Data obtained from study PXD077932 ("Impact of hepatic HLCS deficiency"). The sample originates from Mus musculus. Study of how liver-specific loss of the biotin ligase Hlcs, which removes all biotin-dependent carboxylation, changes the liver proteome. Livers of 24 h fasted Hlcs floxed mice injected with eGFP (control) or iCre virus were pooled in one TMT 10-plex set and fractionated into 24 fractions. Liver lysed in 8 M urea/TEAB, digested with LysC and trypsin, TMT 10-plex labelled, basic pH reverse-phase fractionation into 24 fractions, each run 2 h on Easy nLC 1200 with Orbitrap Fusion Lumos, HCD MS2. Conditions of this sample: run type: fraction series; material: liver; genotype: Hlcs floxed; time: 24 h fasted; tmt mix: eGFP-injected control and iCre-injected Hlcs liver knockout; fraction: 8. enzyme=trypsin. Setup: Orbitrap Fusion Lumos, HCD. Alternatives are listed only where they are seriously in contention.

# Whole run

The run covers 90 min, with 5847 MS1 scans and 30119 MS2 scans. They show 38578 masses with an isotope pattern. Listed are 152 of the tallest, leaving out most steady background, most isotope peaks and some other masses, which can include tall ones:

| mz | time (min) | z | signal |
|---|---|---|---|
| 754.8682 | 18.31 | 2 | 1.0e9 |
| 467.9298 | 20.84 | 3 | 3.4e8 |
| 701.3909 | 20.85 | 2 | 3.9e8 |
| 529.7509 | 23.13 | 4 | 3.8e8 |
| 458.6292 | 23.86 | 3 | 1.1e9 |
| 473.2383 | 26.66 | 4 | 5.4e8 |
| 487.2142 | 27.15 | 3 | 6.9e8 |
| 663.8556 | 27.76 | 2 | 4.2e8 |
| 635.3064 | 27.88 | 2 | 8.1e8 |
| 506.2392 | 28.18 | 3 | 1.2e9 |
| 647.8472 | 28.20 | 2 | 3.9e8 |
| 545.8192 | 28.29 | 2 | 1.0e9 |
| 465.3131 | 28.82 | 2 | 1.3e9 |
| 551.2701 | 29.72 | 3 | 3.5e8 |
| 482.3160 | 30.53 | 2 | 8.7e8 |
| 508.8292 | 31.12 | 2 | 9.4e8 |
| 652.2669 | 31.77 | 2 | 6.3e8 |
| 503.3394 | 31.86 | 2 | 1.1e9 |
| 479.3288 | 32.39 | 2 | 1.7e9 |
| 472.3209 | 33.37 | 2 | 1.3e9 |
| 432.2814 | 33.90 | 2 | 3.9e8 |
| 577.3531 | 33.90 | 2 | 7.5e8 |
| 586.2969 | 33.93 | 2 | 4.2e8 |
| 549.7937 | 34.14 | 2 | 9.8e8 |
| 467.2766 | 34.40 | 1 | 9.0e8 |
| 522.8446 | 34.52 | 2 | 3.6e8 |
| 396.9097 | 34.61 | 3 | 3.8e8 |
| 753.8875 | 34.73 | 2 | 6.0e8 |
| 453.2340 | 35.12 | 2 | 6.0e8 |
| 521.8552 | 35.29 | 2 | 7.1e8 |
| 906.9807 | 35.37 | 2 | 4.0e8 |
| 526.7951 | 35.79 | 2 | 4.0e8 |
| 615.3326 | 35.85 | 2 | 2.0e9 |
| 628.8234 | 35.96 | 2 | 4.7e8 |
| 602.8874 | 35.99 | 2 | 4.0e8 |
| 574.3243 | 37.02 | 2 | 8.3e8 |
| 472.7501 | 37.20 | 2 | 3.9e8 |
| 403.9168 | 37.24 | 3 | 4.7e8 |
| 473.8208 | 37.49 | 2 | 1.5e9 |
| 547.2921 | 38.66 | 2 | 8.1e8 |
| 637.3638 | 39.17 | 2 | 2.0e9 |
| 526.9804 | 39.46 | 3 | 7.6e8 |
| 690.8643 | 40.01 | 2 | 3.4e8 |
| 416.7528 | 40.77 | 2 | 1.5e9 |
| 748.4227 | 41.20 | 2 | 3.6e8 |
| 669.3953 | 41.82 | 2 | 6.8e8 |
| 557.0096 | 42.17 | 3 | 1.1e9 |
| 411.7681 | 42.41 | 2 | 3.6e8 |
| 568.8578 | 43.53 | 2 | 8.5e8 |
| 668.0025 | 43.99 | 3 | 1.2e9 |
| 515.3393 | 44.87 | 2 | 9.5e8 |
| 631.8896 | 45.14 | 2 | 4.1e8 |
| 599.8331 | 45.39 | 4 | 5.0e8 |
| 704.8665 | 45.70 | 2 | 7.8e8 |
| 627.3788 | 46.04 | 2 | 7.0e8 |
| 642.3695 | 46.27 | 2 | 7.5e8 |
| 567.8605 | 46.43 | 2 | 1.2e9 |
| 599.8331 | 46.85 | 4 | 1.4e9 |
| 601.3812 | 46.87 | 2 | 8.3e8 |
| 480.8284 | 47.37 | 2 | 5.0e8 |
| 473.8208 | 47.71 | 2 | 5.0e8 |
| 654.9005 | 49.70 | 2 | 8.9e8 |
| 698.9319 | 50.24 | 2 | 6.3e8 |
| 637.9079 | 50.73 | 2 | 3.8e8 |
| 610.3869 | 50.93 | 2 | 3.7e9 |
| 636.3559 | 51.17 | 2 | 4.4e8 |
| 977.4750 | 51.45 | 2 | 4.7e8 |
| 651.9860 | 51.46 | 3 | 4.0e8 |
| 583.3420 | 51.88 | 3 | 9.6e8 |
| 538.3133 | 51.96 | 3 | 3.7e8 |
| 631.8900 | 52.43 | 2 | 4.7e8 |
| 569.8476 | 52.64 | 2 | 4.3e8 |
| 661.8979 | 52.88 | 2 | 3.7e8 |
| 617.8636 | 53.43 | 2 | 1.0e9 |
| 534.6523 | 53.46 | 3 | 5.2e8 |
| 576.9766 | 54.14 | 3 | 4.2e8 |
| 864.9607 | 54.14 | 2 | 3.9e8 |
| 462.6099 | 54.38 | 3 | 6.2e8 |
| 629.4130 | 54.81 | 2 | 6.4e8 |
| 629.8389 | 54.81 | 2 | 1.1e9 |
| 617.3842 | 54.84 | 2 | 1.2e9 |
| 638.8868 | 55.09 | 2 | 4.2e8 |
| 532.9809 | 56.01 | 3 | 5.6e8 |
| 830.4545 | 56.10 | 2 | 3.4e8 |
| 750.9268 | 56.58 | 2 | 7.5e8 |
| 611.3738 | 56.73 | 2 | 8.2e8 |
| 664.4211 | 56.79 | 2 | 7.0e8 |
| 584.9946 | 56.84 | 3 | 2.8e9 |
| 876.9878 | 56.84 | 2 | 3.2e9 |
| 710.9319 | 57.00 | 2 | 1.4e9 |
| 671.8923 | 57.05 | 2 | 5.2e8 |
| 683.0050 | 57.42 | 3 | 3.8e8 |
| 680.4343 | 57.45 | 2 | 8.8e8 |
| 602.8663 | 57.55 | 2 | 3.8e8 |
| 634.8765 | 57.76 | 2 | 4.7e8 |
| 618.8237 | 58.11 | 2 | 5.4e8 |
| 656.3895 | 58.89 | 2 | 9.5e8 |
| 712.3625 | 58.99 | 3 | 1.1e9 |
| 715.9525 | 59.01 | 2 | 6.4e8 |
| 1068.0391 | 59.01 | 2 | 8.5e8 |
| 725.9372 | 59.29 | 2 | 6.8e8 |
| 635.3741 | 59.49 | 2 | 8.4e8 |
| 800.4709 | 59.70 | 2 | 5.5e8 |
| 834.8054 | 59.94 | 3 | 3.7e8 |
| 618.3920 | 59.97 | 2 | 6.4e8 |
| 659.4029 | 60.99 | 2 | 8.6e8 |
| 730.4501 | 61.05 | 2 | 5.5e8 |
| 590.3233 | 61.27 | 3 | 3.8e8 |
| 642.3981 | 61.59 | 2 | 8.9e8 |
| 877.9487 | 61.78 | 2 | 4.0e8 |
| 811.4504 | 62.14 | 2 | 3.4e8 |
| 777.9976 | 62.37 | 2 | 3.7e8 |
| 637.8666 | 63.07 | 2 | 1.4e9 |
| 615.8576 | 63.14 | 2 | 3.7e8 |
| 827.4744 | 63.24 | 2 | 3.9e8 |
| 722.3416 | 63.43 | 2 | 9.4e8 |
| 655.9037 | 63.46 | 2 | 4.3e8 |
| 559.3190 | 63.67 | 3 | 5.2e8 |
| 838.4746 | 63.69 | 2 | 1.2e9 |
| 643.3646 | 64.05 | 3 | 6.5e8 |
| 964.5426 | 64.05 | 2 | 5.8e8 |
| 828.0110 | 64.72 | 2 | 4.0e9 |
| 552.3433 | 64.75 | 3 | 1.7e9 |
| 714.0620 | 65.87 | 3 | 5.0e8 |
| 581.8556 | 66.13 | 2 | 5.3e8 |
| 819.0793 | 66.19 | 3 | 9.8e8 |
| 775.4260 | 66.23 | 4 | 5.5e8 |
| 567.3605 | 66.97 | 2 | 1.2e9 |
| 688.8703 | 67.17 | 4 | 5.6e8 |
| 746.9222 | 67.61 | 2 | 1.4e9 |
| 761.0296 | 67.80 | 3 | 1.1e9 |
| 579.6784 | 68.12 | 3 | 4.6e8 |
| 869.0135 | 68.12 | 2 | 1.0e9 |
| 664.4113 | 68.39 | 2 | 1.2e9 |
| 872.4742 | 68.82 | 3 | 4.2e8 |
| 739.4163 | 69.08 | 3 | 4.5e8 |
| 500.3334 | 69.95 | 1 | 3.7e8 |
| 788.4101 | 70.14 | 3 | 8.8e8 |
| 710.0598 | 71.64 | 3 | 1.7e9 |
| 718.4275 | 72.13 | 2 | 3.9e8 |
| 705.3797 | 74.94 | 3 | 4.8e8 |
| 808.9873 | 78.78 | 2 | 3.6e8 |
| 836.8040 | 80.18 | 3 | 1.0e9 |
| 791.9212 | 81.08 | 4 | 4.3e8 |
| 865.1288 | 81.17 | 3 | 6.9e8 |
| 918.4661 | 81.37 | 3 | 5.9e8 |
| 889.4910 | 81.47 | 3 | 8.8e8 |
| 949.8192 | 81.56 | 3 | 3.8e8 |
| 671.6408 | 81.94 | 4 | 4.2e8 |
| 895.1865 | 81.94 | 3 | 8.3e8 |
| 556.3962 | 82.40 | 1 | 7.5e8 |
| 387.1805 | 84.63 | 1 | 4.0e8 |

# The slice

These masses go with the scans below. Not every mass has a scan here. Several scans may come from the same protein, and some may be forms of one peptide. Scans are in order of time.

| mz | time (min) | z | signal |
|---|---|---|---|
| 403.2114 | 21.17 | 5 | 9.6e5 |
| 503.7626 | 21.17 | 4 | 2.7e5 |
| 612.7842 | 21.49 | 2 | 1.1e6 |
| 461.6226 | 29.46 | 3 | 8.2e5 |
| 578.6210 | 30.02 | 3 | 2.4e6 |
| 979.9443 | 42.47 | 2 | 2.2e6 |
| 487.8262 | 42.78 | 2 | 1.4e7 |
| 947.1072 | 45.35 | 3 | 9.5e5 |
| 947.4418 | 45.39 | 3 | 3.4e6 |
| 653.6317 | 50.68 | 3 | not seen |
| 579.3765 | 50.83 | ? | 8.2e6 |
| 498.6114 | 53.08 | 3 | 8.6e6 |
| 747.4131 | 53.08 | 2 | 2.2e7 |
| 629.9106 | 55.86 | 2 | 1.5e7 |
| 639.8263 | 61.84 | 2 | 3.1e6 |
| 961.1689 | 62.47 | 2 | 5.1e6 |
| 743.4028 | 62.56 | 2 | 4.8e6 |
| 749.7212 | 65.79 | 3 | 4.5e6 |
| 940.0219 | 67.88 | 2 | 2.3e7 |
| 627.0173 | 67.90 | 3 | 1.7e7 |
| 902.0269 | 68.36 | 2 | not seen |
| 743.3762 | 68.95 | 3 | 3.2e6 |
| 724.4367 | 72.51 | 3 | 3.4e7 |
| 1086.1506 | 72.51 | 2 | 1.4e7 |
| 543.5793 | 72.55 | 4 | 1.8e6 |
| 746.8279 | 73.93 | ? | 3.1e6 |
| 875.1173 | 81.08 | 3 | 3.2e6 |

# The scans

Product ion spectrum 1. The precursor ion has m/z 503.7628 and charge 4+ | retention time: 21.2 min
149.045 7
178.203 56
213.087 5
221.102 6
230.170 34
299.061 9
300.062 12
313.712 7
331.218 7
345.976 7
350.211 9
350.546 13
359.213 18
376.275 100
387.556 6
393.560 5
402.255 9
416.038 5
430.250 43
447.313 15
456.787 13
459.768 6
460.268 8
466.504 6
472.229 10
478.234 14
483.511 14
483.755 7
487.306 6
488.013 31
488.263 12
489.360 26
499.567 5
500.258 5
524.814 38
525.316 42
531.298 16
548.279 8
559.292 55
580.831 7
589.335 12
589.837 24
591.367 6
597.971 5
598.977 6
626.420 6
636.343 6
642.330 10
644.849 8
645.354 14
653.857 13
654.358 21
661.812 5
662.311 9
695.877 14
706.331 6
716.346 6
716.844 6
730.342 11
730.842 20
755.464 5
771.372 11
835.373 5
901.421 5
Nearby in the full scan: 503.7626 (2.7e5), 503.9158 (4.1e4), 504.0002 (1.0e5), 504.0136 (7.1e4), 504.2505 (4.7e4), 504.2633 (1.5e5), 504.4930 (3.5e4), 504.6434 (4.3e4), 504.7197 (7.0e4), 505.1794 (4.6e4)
Peptide call: (+229.16)-EAEM(+15.99)EEHREHIK(+229.16) (very strong, 99%)
Marked peaks: 230.170 is cleaved tag, 313.712 is y3²⁺, 331.218 is a1, 350.211 is y6³⁺, 359.213 is b1, 376.275 is y1, 402.255 is a2, 430.250 is b2, 489.360 is y2, 524.814 is y6²⁺, 525.316 is y6²⁺ M+1, 531.298 is a3, 559.292 is b3, 589.335 is y7²⁺, 626.420 is y3, 642.330 is b4-CH4SO, 644.849 is y8-H2O²⁺, 653.857 is y8²⁺, 654.358 is y8²⁺ M+1, 706.331 is b4, 755.464 is y4, 771.372 is b5-CH4SO, 835.373 is b5

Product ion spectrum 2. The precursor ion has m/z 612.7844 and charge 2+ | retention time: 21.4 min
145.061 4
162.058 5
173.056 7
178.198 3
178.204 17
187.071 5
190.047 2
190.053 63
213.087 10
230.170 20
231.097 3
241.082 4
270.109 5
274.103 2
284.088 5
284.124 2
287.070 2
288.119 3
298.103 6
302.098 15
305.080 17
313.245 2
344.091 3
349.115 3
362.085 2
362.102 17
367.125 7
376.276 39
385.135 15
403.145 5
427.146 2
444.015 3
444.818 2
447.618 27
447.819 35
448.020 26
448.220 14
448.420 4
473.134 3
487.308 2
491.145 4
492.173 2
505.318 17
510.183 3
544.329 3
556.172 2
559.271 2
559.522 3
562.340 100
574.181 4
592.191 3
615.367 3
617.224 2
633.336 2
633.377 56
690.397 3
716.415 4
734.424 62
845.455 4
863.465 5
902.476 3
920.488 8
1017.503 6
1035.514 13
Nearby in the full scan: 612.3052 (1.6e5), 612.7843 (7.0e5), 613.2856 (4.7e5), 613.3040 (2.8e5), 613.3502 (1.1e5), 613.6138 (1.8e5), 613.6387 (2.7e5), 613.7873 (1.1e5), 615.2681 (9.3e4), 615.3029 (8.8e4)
Peptide call: (+42.01)-M(+15.99)DGETAGEK(+229.16) (very strong, 99%)
Marked peaks: 145.061 is int. DG-CO, 162.058 is a1, 173.056 is int. DG, 187.071 is int. GE, 190.053 is b1, 213.087 is int. ET-H2O, 230.170 is cleaved tag, 231.097 is int. ET, 241.082 is b2-CH4SO, 270.109 is int. GET-H2O, 284.088 is int. DGE-H2O, 287.070 is b2-H2O, 288.119 is int. GET, 298.103 is b3-CH4SO, 302.098 is int. DGE, 305.080 is b2, 344.091 is b3-H2O, 362.102 is b3, 376.276 is y1, 403.145 is int. DGET, 427.146 is b4-CH4SO, 473.134 is b4-H2O, 487.308 is y2-H2O, 491.145 is b4, 505.318 is y2, 544.329 is y3-H2O, 562.340 is y3, 574.181 is b5-H2O, 592.191 is b5, 615.367 is y4-H2O, 633.377 is y4, 716.415 is y5-H2O, 734.424 is y5, 845.455 is y6-H2O, 863.465 is y6, 902.476 is y7-H2O, 920.488 is y7, 1017.503 is y8-H2O, 1035.514 is y8

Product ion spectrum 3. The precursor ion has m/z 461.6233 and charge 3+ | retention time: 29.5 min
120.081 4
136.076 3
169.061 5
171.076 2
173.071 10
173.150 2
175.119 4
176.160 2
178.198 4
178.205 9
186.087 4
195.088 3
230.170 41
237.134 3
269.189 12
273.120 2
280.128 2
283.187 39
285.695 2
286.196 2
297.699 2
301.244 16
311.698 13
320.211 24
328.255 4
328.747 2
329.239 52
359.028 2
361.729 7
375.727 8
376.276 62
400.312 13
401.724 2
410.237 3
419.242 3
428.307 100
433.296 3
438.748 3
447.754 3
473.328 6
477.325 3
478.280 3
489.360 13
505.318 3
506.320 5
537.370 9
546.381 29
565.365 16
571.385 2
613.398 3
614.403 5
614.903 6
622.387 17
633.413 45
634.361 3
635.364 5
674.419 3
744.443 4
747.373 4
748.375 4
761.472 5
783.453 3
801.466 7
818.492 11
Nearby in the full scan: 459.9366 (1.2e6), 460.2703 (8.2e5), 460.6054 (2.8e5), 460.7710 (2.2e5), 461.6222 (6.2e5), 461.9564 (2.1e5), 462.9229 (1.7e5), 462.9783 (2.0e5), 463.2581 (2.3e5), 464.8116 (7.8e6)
Peptide call: (+229.16)-VVHGQSGLK(+229.16) (very strong, 99%)
Marked peaks: 186.087 is int. GQ, 195.088 is int. HG, 230.170 is cleaved tag, 237.134 is int. VH, 273.120 is int. GQS, 283.187 is b3²⁺, 301.244 is a1, 311.698 is b4²⁺, 329.239 is b1, 375.727 is b5²⁺, 376.276 is y1, 400.312 is a2, 410.237 is b6-H2O²⁺, 419.242 is b6²⁺, 428.307 is b2, 438.748 is b7-H2O²⁺, 447.754 is b7²⁺, 478.280 is y7²⁺, 489.360 is y2, 537.370 is a3, 546.381 is y3, 565.365 is b3, 622.387 is b4, 633.413 is y4, 744.443 is y5-NH3, 761.472 is y5, 801.466 is y6-NH3, 818.492 is y6

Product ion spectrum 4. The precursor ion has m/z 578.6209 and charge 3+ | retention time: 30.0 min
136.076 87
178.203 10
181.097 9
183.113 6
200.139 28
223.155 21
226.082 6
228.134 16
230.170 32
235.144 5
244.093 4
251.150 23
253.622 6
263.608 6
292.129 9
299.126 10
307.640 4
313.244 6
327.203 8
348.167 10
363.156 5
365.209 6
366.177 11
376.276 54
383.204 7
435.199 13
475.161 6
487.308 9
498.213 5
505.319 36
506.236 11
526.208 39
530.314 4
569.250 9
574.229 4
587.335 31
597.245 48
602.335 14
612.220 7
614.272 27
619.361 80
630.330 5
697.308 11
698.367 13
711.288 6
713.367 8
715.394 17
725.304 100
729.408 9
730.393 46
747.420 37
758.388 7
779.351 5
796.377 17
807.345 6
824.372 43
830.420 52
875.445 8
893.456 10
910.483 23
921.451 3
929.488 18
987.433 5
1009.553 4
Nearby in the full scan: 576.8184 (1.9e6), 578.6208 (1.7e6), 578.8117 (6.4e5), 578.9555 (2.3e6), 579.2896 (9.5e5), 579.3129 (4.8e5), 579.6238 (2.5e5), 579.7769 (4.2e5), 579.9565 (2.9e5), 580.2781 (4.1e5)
Peptide call: HIDC(+57.02)AQVYQNEK(+229.16) (very strong, 99%)
Marked peaks: 136.076 is imm Y, 200.139 is int. QV-CO, 223.155 is a2, 226.082 is int. NE-H2O, 228.134 is int. QV, 230.170 is cleaved tag, 244.093 is int. NE, 251.150 is b2, 263.608 is b4²⁺, 292.129 is int. YQ, 299.126 is b5²⁺, 348.167 is b3-H2O, 363.156 is b6²⁺, 365.209 is y4-H2O²⁺, 366.177 is b3, 376.276 is y1, 475.161 is int. DC(+57.02)AQ, 487.308 is y2-H2O, 498.213 is a4, 505.319 is y2, 526.208 is b4, 569.250 is a5, 597.245 is b5, 602.335 is y3-NH3, 619.361 is y3, 697.308 is a6, 725.304 is b6, 729.408 is y4-H2O, 730.393 is y4-NH3, 747.420 is y4, 796.377 is a7, 807.345 is b7-NH3, 824.372 is b7, 893.456 is y5-NH3, 910.483 is y5, 987.433 is b8, 1009.553 is y6

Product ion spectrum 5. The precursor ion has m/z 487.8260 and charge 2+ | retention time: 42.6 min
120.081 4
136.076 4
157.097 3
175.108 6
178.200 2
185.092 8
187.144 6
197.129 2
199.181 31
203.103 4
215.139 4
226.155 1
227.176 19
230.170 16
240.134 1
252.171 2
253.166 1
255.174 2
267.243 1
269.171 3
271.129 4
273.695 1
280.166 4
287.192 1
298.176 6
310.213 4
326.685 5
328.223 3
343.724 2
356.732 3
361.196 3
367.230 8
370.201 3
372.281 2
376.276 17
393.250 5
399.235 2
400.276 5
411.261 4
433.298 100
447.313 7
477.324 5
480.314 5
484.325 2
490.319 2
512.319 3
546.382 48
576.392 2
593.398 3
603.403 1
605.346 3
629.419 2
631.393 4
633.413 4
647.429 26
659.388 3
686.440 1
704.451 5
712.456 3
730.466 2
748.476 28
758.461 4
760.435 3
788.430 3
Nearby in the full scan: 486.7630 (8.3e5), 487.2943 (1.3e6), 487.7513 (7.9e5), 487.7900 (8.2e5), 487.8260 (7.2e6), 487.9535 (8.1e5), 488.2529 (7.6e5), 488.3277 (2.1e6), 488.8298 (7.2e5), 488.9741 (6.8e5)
Peptide call: LLTTIGK(+229.16) (very strong, 98%)
Marked peaks: 175.108 is int. TT-CO, 185.092 is int. TT-H2O, 187.144 is int. LT-CO, 197.129 is int. LT-H2O, 199.181 is a2, 203.103 is int. TT, 215.139 is int. LT, 227.176 is b2, 230.170 is cleaved tag, 310.213 is b3-H2O, 328.223 is b3, 376.276 is y1, 411.261 is b4-H2O, 433.298 is y2, 546.382 is y3, 629.419 is y4-H2O, 647.429 is y4, 730.466 is y5-H2O, 748.476 is y5

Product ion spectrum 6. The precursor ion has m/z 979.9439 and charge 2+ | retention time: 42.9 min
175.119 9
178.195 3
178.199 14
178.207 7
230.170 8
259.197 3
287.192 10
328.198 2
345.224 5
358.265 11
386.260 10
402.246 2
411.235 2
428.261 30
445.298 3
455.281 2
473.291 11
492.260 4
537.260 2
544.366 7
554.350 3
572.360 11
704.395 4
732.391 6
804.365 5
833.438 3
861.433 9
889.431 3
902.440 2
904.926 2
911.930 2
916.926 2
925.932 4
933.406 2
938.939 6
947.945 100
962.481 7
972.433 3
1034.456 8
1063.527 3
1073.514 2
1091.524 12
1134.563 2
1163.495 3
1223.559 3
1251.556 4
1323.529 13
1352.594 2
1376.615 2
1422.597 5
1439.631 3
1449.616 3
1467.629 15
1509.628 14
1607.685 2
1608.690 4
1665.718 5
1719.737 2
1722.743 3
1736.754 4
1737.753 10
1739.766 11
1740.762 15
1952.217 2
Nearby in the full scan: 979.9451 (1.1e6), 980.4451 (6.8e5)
Peptide call: (+229.16)-GVSVC(+57.02)ETEC(+57.02)TDM(+15.99)GLR (very strong, 99%)
Marked peaks: 175.119 is y1, 230.170 is cleaved tag, 259.197 is a1, 287.192 is b1, 328.198 is y3-NH3, 345.224 is y3, 358.265 is a2, 386.260 is b2, 428.261 is y4-CH4SO, 445.298 is a3, 455.281 is b3-H2O, 473.291 is b3, 492.260 is y4, 544.366 is a4, 554.350 is b4-H2O, 572.360 is b4, 704.395 is a5, 732.391 is b5, 804.365 is y7-CH4SO, 833.438 is a6, 861.433 is b6, 933.406 is y8-CH4SO, 947.945 is parent-CH4SO²⁺, 962.481 is b7, 1034.456 is y9-CH4SO, 1063.527 is a8, 1073.514 is b8-H2O, 1091.524 is b8, 1163.495 is y10-CH4SO, 1223.559 is a9, 1251.556 is b9, 1323.529 is y11-CH4SO, 1352.594 is b10, 1422.597 is y12-CH4SO, 1439.631 is a11, 1449.616 is b11-H2O, 1467.629 is b11, 1509.628 is y13-CH4SO, 1607.685 is b13-CH4SO, 1608.690 is y14-CH4SO

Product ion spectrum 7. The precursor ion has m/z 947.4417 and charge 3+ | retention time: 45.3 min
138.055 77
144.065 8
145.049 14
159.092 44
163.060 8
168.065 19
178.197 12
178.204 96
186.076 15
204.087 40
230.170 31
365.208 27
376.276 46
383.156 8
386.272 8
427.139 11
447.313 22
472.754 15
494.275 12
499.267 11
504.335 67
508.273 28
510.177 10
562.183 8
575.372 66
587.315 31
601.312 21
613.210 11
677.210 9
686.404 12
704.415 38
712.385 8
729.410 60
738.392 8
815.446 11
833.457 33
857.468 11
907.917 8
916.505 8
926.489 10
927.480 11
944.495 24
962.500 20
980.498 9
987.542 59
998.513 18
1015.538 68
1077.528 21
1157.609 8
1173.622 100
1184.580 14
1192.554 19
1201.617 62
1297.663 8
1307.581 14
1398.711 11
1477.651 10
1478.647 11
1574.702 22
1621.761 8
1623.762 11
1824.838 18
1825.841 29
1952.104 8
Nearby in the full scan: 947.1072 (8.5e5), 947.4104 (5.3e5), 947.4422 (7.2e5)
Peptide call: (+229.16)-RVEDQSAWPSM(+15.99)DDDEEEAGAK(+229.16) via the M+1 peak (strong, 95%)
Marked peaks: 159.092 is imm W, 230.170 is cleaved tag, 365.208 is b4²⁺, 376.276 is y1, 386.272 is b1, 447.313 is y2, 472.754 is b6²⁺, 499.267 is b7-H2O²⁺, 504.335 is y3, 508.273 is b7²⁺, 562.183 is int. PSM(+15.99)DD, 575.372 is y4, 601.312 is b8²⁺, 677.210 is int. PSM(+15.99)DDD, 686.404 is y5-H2O, 704.415 is y5, 712.385 is b4-NH3, 729.410 is b4, 815.446 is y6-H2O, 833.457 is y6, 857.468 is b5, 916.505 is a6, 926.489 is b6-H2O, 927.480 is b6-NH3, 944.495 is b6, 962.500 is y7, 987.542 is a7, 998.513 is b7-NH3, 1015.538 is b7, 1077.528 is y8, 1173.622 is a8, 1184.580 is b8-NH3, 1192.554 is y9, 1201.617 is b8, 1307.581 is y10, 1477.651 is y12-CH4SO, 1478.647 is y12-CH4SO M+1, 1574.702 is y13-CH4SO

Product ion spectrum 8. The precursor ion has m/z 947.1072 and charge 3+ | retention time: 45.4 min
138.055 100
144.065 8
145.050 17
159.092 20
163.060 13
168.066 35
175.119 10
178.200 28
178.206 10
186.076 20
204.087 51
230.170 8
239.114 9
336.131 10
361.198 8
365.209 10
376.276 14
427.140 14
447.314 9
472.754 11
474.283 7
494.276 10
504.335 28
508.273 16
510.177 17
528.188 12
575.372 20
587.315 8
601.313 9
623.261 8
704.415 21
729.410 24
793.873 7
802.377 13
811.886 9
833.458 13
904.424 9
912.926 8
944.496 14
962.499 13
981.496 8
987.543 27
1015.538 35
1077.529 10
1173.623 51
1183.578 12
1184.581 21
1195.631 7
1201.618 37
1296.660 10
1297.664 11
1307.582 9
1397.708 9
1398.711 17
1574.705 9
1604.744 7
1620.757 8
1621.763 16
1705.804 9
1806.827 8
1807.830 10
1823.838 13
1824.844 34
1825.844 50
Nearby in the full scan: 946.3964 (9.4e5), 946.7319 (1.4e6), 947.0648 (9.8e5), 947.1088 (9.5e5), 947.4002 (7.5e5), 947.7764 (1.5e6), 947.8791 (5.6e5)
Peptide call: (+229.16)-RVEDQSAWPSM(+15.99)DDDEEEAGAK(+229.16) (very strong, 99%)
Marked peaks: 159.092 is imm W, 230.170 is cleaved tag, 365.209 is b4²⁺, 376.276 is y1, 447.314 is y2, 472.754 is b6²⁺, 504.335 is y3, 508.273 is b7²⁺, 575.372 is y4, 601.313 is b8²⁺, 704.415 is y5, 729.410 is b4, 833.458 is y6, 944.496 is b6, 962.499 is y7, 987.543 is a7, 1015.538 is b7, 1077.529 is y8, 1173.623 is a8, 1184.581 is b8-NH3, 1201.618 is b8, 1307.582 is y10, 1574.705 is y13-CH4SO

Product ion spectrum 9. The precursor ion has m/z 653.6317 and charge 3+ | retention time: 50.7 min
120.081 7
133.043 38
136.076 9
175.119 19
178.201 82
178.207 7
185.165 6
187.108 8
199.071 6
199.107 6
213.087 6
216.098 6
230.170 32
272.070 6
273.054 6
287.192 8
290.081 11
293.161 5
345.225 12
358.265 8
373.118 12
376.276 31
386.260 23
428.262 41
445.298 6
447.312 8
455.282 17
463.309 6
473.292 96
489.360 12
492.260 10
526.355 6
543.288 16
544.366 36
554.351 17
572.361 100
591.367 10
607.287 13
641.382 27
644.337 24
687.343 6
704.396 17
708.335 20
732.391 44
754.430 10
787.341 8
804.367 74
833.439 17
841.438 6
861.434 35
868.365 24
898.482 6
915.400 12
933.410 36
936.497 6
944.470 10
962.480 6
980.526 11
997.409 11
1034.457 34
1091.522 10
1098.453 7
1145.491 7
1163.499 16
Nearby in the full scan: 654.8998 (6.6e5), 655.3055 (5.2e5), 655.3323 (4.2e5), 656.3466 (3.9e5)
Same neutral mass as scan 6, at another charge, but 8 min later. The peaks in common include that scan's b4, b5, b6, b7, b8, y1, y3 and y4.
Peptide call: (+229.16)-GVSVC(+57.02)ETEC(+57.02)TDM(+15.99)GLR (very strong, 99%)
Marked peaks: 133.043 is imm C(cam), 175.119 is y1, 187.108 is int. VS, 230.170 is cleaved tag, 272.070 is int. C(+57.02)E-H2O, 287.192 is b1, 290.081 is int. C(+57.02)E, 345.225 is y3, 358.265 is a2, 386.260 is b2, 428.262 is y4-CH4SO, 445.298 is a3, 455.282 is b3-H2O, 473.292 is b3, 492.260 is y4, 543.288 is y5-CH4SO, 544.366 is a4, 554.351 is b4-H2O, 572.361 is b4, 607.287 is y5, 644.337 is y6-CH4SO, 704.396 is a5, 708.335 is y6, 732.391 is b5, 804.367 is y7-CH4SO, 833.439 is a6, 861.434 is b6, 868.365 is y7, 933.410 is y8-CH4SO, 944.470 is b7-H2O, 962.480 is b7, 997.409 is y8, 1034.457 is y9-CH4SO, 1091.522 is b8, 1098.453 is y9, 1163.499 is y10-CH4SO

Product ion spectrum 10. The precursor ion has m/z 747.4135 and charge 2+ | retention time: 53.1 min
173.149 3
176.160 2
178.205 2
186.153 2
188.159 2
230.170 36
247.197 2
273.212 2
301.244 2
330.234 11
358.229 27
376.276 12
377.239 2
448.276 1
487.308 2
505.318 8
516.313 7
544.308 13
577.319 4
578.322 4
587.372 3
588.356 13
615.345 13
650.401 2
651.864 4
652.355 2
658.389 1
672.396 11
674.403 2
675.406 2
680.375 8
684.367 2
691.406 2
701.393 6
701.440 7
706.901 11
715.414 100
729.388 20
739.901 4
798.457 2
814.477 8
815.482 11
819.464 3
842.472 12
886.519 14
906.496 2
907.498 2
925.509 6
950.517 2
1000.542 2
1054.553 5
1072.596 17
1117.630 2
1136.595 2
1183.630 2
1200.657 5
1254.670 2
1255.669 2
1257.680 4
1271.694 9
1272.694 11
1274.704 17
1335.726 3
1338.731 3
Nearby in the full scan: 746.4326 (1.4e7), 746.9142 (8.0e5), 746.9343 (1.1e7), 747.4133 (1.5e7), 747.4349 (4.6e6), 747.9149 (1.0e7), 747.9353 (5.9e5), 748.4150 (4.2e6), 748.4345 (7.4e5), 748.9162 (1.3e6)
Peptide call: (+229.16)-QWANLM(+15.99)EK(+229.16) (very strong, 99%)
Marked peaks: 230.170 is cleaved tag, 330.234 is a1, 358.229 is b1, 376.276 is y1, 487.308 is y2-H2O, 505.318 is y2, 516.313 is a2, 544.308 is b2, 588.356 is y3-CH4SO, 615.345 is b3, 652.355 is y3, 701.393 is a4, 701.440 is y4-CH4SO, 715.414 is parent-CH4SO²⁺, 729.388 is b4, 814.477 is a5, 815.482 is y5-CH4SO, 842.472 is b5, 886.519 is y6-CH4SO, 925.509 is b6-CH4SO, 950.517 is y6, 1054.553 is b7-CH4SO, 1072.596 is y7-CH4SO, 1136.595 is y7

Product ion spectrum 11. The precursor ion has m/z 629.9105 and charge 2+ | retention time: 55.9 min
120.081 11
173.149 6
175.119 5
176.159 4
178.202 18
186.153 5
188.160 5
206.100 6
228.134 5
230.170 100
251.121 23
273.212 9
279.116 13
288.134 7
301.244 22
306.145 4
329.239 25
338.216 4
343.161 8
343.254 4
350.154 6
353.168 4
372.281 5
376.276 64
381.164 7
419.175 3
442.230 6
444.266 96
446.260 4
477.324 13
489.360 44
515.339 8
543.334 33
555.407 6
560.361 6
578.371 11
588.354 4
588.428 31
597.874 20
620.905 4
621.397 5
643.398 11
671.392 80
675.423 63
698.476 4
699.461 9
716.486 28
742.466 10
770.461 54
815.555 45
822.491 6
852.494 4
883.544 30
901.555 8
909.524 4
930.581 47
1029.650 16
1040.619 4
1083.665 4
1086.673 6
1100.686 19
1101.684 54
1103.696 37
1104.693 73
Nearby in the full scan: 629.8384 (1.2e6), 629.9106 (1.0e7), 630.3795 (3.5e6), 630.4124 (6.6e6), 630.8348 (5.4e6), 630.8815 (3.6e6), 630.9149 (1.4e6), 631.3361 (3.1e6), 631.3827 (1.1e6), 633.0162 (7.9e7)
Peptide call: (+229.16)-VDVQVLK(+229.16) (very strong, 99%)
Marked peaks: 228.134 is int. VQ, 230.170 is cleaved tag, 301.244 is a1, 329.239 is b1, 343.161 is int. DVQ, 376.276 is y1, 442.230 is int. DVQV, 444.266 is b2, 489.360 is y2, 515.339 is a3, 543.334 is b3, 588.428 is y3, 620.905 is parent-H2O²⁺, 621.397 is parent-NH3²⁺, 643.398 is a4, 671.392 is b4, 698.476 is y4-H2O, 699.461 is y4-NH3, 716.486 is y4, 742.466 is a5, 770.461 is b5, 815.555 is y5, 883.544 is b6, 930.581 is y6

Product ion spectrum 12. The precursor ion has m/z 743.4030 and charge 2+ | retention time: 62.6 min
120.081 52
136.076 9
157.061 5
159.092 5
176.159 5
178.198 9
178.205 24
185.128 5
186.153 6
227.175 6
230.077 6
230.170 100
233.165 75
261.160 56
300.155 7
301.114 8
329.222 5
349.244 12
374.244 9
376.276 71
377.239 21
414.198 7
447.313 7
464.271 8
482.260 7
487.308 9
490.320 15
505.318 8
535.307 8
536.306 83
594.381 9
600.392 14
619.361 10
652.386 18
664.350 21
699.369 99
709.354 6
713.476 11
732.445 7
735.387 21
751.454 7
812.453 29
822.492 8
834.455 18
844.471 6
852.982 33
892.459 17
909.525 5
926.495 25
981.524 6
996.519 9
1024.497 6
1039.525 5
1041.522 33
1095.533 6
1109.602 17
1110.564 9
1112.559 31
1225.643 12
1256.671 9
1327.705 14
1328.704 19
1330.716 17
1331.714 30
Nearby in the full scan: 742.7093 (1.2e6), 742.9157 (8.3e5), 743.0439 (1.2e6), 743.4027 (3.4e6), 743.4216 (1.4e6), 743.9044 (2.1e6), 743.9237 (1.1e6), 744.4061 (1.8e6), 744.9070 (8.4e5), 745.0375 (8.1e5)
Peptide call: FLLADNLYC(+57.02)K(+229.16) (very strong, 99%)
Marked peaks: 120.081 is imm F, 136.076 is imm Y, 185.128 is int. LA, 227.175 is int. LL, 230.077 is int. DN, 230.170 is cleaved tag, 233.165 is a2, 261.160 is b2, 300.155 is int. LAD, 301.114 is int. ADN, 374.244 is b3, 376.276 is y1, 414.198 is int. LADN, 536.306 is y2, 699.369 is y3, 812.453 is y4, 926.495 is y5, 1024.497 is y6-NH3, 1041.522 is y6, 1095.533 is y7-NH3, 1112.559 is y7, 1225.643 is y8

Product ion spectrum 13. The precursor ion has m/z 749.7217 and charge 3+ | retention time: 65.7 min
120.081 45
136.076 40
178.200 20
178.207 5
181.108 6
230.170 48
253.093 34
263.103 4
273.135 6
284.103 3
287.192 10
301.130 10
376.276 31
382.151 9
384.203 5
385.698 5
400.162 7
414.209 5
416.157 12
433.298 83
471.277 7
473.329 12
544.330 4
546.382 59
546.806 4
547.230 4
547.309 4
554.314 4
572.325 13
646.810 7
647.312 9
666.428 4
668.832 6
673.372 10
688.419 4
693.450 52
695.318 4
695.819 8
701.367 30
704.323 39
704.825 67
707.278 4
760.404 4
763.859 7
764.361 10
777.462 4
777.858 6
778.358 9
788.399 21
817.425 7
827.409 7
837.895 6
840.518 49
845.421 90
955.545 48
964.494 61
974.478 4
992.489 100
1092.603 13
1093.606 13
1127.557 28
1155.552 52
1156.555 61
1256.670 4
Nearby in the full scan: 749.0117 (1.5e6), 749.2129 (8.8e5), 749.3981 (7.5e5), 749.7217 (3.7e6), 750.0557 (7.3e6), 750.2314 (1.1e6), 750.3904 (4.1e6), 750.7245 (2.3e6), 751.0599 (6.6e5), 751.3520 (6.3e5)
Peptide call: (+229.16)-GPSTESGFYHDFFLGK(+229.16) (very strong, 99%)
Marked peaks: 120.081 is imm F, 136.076 is imm Y, 230.170 is cleaved tag, 253.093 is int. HD, 263.103 is int. DF, 273.135 is int. YH-CO, 287.192 is b1, 301.130 is int. YH, 376.276 is y1, 400.162 is int. HDF, 416.157 is int. YHD, 433.298 is y2, 471.277 is b3, 544.330 is a4, 546.382 is y3, 546.806 is y7²⁺, 547.230 is int. HDFF, 547.309 is y7²⁺ M+1, 554.314 is b4-H2O, 572.325 is b4, 646.810 is b10²⁺, 647.312 is b10²⁺ M+1, 673.372 is a5, 693.450 is y4, 695.318 is b11-H2O²⁺, 701.367 is b5, 704.323 is b11²⁺, 704.825 is b11²⁺ M+1, 760.404 is a6, 777.858 is b12²⁺, 778.358 is b12²⁺ M+1, 788.399 is b6, 817.425 is a7, 827.409 is b7-H2O, 840.518 is y5, 845.421 is b7, 955.545 is y6, 964.494 is a8, 974.478 is b8-H2O, 992.489 is b8, 1092.603 is y7, 1093.606 is y7 M+1, 1127.557 is a9, 1155.552 is b9, 1156.555 is b9 M+1

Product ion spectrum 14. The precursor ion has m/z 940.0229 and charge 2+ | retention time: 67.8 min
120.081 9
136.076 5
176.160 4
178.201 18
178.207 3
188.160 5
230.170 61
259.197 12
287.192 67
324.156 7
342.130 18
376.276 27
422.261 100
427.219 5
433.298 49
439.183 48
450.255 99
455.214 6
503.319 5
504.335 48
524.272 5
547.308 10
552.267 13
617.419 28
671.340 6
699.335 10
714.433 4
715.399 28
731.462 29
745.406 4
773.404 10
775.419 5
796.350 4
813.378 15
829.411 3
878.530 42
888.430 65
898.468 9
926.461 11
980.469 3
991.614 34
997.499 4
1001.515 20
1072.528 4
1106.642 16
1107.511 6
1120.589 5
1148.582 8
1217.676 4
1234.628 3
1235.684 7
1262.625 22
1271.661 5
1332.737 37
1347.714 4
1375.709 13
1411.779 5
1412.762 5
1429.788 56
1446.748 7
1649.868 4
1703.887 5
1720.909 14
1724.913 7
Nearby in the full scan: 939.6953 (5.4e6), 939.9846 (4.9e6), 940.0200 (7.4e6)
Peptide call: (+229.16)-GYPPEDIFNLAGK(+229.16) (very strong, 99%)
Marked peaks: 120.081 is imm F, 136.076 is imm Y, 230.170 is cleaved tag, 259.197 is a1, 287.192 is b1, 324.156 is int. PPE, 342.130 is int. PED, 376.276 is y1, 422.261 is a2, 433.298 is y2, 439.183 is int. PPED, 450.255 is b2, 455.214 is int. PEDI, 504.335 is y3, 547.308 is b3, 552.267 is int. PPEDI, 617.419 is y4, 699.335 is int. PPEDIF, 714.433 is y5-NH3, 715.399 is y11²⁺, 731.462 is y5, 745.406 is a5, 773.404 is b5, 878.530 is y6, 888.430 is b6, 991.614 is y7, 1001.515 is b7, 1106.642 is y8, 1120.589 is a8, 1148.582 is b8, 1217.676 is y9-H2O, 1234.628 is a9, 1235.684 is y9, 1262.625 is b9, 1332.737 is y10, 1347.714 is a10, 1375.709 is b10, 1411.779 is y11-H2O, 1412.762 is y11-NH3, 1429.788 is y11, 1446.748 is b11

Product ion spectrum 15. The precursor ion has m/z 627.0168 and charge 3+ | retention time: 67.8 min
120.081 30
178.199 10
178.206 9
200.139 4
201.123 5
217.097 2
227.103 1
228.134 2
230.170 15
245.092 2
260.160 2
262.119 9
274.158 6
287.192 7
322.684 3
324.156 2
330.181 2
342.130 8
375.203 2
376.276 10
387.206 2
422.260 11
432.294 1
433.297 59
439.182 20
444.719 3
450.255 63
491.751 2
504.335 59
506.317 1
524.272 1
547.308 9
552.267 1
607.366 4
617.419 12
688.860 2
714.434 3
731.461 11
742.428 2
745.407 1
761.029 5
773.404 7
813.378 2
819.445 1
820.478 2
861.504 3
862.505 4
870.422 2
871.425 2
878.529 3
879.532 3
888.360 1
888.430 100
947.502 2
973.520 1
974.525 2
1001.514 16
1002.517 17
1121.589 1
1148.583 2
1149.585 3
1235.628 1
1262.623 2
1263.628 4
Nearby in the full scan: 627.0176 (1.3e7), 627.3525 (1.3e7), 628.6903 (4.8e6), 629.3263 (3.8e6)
The same neutral mass as scan 14, at another charge and at about the same time. The peaks in common include that scan's b8, b9, y1, y2, y3, y4, y5 and y6.
Peptide call: (+229.16)-GYPPEDIFNLAGK(+229.16) (very strong, 99%)
Marked peaks: 120.081 is imm F, 200.139 is int. NL-CO, 227.103 is int. PE, 228.134 is int. NL, 230.170 is cleaved tag, 262.119 is int. FN, 287.192 is b1, 324.156 is int. PPE, 342.130 is int. PED, 375.203 is int. IFN, 376.276 is y1, 422.260 is a2, 433.297 is y2, 439.182 is int. PPED, 450.255 is b2, 504.335 is y3, 547.308 is b3, 552.267 is int. PPEDI, 617.419 is y4, 714.434 is y5-NH3, 731.461 is y5, 745.407 is a5, 773.404 is b5, 861.504 is y6-NH3, 870.422 is b6-H2O, 871.425 is b6-H2O M+1, 878.529 is y6, 888.430 is b6, 973.520 is a7, 1001.514 is b7, 1002.517 is b7 M+1, 1148.583 is b8, 1262.623 is b9

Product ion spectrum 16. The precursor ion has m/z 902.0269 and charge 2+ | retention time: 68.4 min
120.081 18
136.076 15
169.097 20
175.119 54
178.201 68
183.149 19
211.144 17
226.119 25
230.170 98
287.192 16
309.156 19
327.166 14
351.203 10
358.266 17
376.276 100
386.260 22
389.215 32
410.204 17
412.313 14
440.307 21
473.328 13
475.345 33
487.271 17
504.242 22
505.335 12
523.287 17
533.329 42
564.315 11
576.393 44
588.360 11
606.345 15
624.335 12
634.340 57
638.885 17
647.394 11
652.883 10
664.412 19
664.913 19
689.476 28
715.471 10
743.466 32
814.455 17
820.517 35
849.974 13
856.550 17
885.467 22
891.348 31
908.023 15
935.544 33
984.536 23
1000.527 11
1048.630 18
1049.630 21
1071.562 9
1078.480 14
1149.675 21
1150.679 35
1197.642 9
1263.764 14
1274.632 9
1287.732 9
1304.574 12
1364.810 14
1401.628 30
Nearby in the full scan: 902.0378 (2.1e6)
Peptide call: IPAGTTLTLDMLTVK(+229.16) (very strong, 99%)
Marked peaks: 183.149 is a2, 211.144 is b2, 226.119 is int. PAG, 230.170 is cleaved tag, 327.166 is int. PAGT, 358.266 is y1-H2O, 376.276 is y1, 475.345 is y2, 523.287 is b6-H2O, 576.393 is y3, 689.476 is y4, 820.517 is y5, 935.544 is y6, 1048.630 is y7, 1049.630 is y7 M+1, 1149.675 is y8

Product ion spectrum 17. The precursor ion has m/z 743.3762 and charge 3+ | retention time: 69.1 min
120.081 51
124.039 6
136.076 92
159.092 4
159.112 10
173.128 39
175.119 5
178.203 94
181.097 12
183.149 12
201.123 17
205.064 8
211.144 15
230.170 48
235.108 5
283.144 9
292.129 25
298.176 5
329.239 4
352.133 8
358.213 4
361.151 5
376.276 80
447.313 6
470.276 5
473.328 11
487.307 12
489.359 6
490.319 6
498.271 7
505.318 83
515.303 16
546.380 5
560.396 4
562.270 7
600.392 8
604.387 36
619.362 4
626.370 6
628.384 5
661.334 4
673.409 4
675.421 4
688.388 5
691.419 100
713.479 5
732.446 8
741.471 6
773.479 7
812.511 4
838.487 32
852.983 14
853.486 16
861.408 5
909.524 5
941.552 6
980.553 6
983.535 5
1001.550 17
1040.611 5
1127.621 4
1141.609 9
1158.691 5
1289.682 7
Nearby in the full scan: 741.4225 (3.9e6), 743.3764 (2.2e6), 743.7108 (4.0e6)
Peptide call: SIYQSSPLFGM(+15.99)YFSVEK(+229.16) (strong, 85%)
Marked peaks: 120.081 is imm F, 136.076 is imm Y, 173.128 is a2, 183.149 is int. PL-CO, 201.123 is b2, 205.064 is int. GM(+15.99), 211.144 is int. PL, 230.170 is cleaved tag, 235.108 is int. FS, 292.129 is int. YQ, 298.176 is int. SPL, 352.133 is int. FGM(+15.99), 358.213 is int. PLF, 376.276 is y1, 487.307 is y2-H2O, 505.318 is y2, 562.270 is int. PLFGM(+15.99), 604.387 is y3, 673.409 is y4-H2O, 691.419 is y4, 838.487 is y5, 983.535 is y6-H2O, 1001.550 is y6, 1141.609 is y8-CH4SO

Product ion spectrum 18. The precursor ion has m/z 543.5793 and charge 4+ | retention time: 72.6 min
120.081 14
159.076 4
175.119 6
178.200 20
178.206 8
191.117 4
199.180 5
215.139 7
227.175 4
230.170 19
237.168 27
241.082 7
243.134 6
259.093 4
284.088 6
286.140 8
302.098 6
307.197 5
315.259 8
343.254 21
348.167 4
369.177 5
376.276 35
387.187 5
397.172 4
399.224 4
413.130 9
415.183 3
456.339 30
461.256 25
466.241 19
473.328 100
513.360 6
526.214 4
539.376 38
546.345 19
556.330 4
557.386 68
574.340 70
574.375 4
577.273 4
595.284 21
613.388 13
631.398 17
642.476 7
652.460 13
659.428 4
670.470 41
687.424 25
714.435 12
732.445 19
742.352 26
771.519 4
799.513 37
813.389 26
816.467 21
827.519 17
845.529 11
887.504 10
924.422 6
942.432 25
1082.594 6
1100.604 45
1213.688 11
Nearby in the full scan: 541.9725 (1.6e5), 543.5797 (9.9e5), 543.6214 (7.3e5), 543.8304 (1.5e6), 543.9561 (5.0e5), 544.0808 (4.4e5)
Peptide call: (+229.16)-IITLEEGDLILTGTPK(+229.16) (very strong, 99%)
Marked peaks: 159.076 is int. TG, 199.180 is int. LI-CO, 215.139 is int. IT, 227.175 is int. LI, 230.170 is cleaved tag, 237.168 is y2²⁺, 241.082 is int. EE-H2O, 243.134 is int. LE, 259.093 is int. EE, 284.088 is int. EGD-H2O, 286.140 is int. GDL, 302.098 is int. EGD, 307.197 is y4-H2O²⁺, 315.259 is a1, 343.254 is b1, 376.276 is y1, 399.224 is int. GDLI, 415.183 is int. EGDL, 456.339 is b2, 473.328 is y2, 539.376 is b3-H2O, 557.386 is b3, 574.375 is y3, 613.388 is y4-H2O, 631.398 is y4, 642.476 is a4, 652.460 is b4-H2O, 670.470 is b4, 714.435 is y5-H2O, 732.445 is y5, 771.519 is a5, 799.513 is b5, 827.519 is y6-H2O, 845.529 is y6, 1082.594 is b8-H2O, 1100.604 is b8, 1213.688 is b9
Likely co-fragmented peptide: (+229.16)-GSSLIEAFETWR [z=3] - 175.119 is y1, 461.256 is b3, 574.340 is b4, 687.424 is b5, 816.467 is b6, 887.504 is b7

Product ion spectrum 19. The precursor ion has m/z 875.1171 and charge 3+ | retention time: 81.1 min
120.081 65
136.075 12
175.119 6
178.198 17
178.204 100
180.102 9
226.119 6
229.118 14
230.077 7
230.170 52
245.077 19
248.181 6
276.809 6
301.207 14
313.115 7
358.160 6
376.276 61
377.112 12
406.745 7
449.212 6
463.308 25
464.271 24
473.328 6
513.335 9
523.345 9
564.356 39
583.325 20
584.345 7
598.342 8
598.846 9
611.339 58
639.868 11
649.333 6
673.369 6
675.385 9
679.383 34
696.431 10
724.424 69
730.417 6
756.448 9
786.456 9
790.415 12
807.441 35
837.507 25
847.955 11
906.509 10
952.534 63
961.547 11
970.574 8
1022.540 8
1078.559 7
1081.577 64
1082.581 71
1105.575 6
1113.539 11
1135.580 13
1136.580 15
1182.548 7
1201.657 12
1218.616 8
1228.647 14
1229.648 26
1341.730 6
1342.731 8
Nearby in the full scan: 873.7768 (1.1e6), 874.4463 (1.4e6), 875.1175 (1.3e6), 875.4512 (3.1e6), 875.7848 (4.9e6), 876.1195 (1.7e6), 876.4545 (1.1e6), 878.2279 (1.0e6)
Peptide call: (+229.16)-AYFILDEFLM(+15.99)GGDVQDTSK(+229.16) (very strong, 99%)
Marked peaks: 120.081 is imm F, 136.075 is imm Y, 229.118 is int. LD, 230.077 is int. GGD, 230.170 is cleaved tag, 245.077 is int. DE, 301.207 is b1, 358.160 is int. LDE, 376.276 is y1, 377.112 is int. M(+15.99)GGD, 463.308 is y2, 464.271 is b2, 564.356 is y3, 611.339 is b3, 679.383 is y4, 696.431 is a4, 724.424 is b4, 790.415 is y5-NH3, 807.441 is y5, 837.507 is b5, 906.509 is y6, 952.534 is b6, 1078.559 is y8, 1081.577 is b7, 1082.581 is b7 M+1, 1135.580 is y9, 1136.580 is y9 M+1, 1218.616 is y10-CH4SO, 1228.647 is b8, 1341.730 is b9, 1342.731 is b9 M+1

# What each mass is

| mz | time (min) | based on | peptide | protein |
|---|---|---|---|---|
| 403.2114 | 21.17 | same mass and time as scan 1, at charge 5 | (+229.16)-EAEM(+15.99)EEHREHIK(+229.16) | Eif4g1 |
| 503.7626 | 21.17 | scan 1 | (+229.16)-EAEM(+15.99)EEHREHIK(+229.16) | Eif4g1 |
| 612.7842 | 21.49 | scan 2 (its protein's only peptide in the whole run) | (+42.01)-M(+15.99)DGETAGEK(+229.16) | Mapkapk3 (rests on one peptide) |
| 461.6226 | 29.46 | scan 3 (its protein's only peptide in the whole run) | (+229.16)-VVHGQSGLK(+229.16) | Dcaf5 (rests on one peptide) |
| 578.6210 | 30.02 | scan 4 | HIDC(+57.02)AQVYQNEK(+229.16) | Akr1b1 |
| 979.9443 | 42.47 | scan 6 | (+229.16)-GVSVC(+57.02)ETEC(+57.02)TDM(+15.99)GLR | Mtarc2 |
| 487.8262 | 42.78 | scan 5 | LLTTIGK(+229.16) | Eif4g1 (or a close relative) |
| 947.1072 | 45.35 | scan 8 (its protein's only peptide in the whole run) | (+229.16)-RVEDQSAWPSM(+15.99)DDDEEEAGAK(+229.16) | Tmem115 (rests on one peptide) |
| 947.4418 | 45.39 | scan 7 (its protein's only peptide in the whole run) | (+229.16)-RVEDQSAWPSM(+15.99)DDDEEEAGAK(+229.16) via the M+1 peak | Tmem115 (rests on one peptide) |
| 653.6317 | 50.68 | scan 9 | (+229.16)-GVSVC(+57.02)ETEC(+57.02)TDM(+15.99)GLR | Mtarc2 |
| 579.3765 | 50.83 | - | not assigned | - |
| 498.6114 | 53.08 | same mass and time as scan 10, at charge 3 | (+229.16)-QWANLM(+15.99)EK(+229.16) | Apoe |
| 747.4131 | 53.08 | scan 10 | (+229.16)-QWANLM(+15.99)EK(+229.16) | Apoe |
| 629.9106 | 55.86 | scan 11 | (+229.16)-VDVQVLK(+229.16) | Eif4g1 |
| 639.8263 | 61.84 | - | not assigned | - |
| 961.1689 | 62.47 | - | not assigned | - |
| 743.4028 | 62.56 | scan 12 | FLLADNLYC(+57.02)K(+229.16) | Vbp1 |
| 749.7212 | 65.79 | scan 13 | (+229.16)-GPSTESGFYHDFFLGK(+229.16) | Tars2 |
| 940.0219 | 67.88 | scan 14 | (+229.16)-GYPPEDIFNLAGK(+229.16) | Nans |
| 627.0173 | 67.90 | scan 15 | (+229.16)-GYPPEDIFNLAGK(+229.16) | Nans |
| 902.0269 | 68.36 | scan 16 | IPAGTTLTLDMLTVK(+229.16) | Nans |
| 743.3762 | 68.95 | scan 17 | SIYQSSPLFGM(+15.99)YFSVEK(+229.16) | Mtarc2 |
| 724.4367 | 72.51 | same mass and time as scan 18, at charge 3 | (+229.16)-IITLEEGDLILTGTPK(+229.16) | Fahd1 |
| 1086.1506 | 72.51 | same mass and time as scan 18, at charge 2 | (+229.16)-IITLEEGDLILTGTPK(+229.16) | Fahd1 |
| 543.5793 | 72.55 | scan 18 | (+229.16)-IITLEEGDLILTGTPK(+229.16) | Fahd1 |
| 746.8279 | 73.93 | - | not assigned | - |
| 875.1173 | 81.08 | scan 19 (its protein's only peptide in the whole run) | (+229.16)-AYFILDEFLM(+15.99)GGDVQDTSK(+229.16) | Ap1s1 (rests on one peptide) |

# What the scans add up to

- Scans 1, 5 and 11: 3 peptides of Eukaryotic translation initiation factor 4 gamma 1 (Eif4g1, Q6NZJ6). These scans cover residues 942-948, 1012-1023 and 1499-1505 of its 1600 residues. 1 of the peptides could also come from a close relative.
- Scans 6, 9 and 17: 2 peptides of Mitochondrial amidoxime reducing component 2 (Mtarc2, Q922Q1). These scans cover residues 70-84 and 307-323 of its 338 residues.
- Scans 14, 15 and 16: 2 peptides of N-acetylneuraminate-9-phosphate synthase (Nans, Q99J77). These scans cover residues 301-315 and 321-333 of its 359 residues.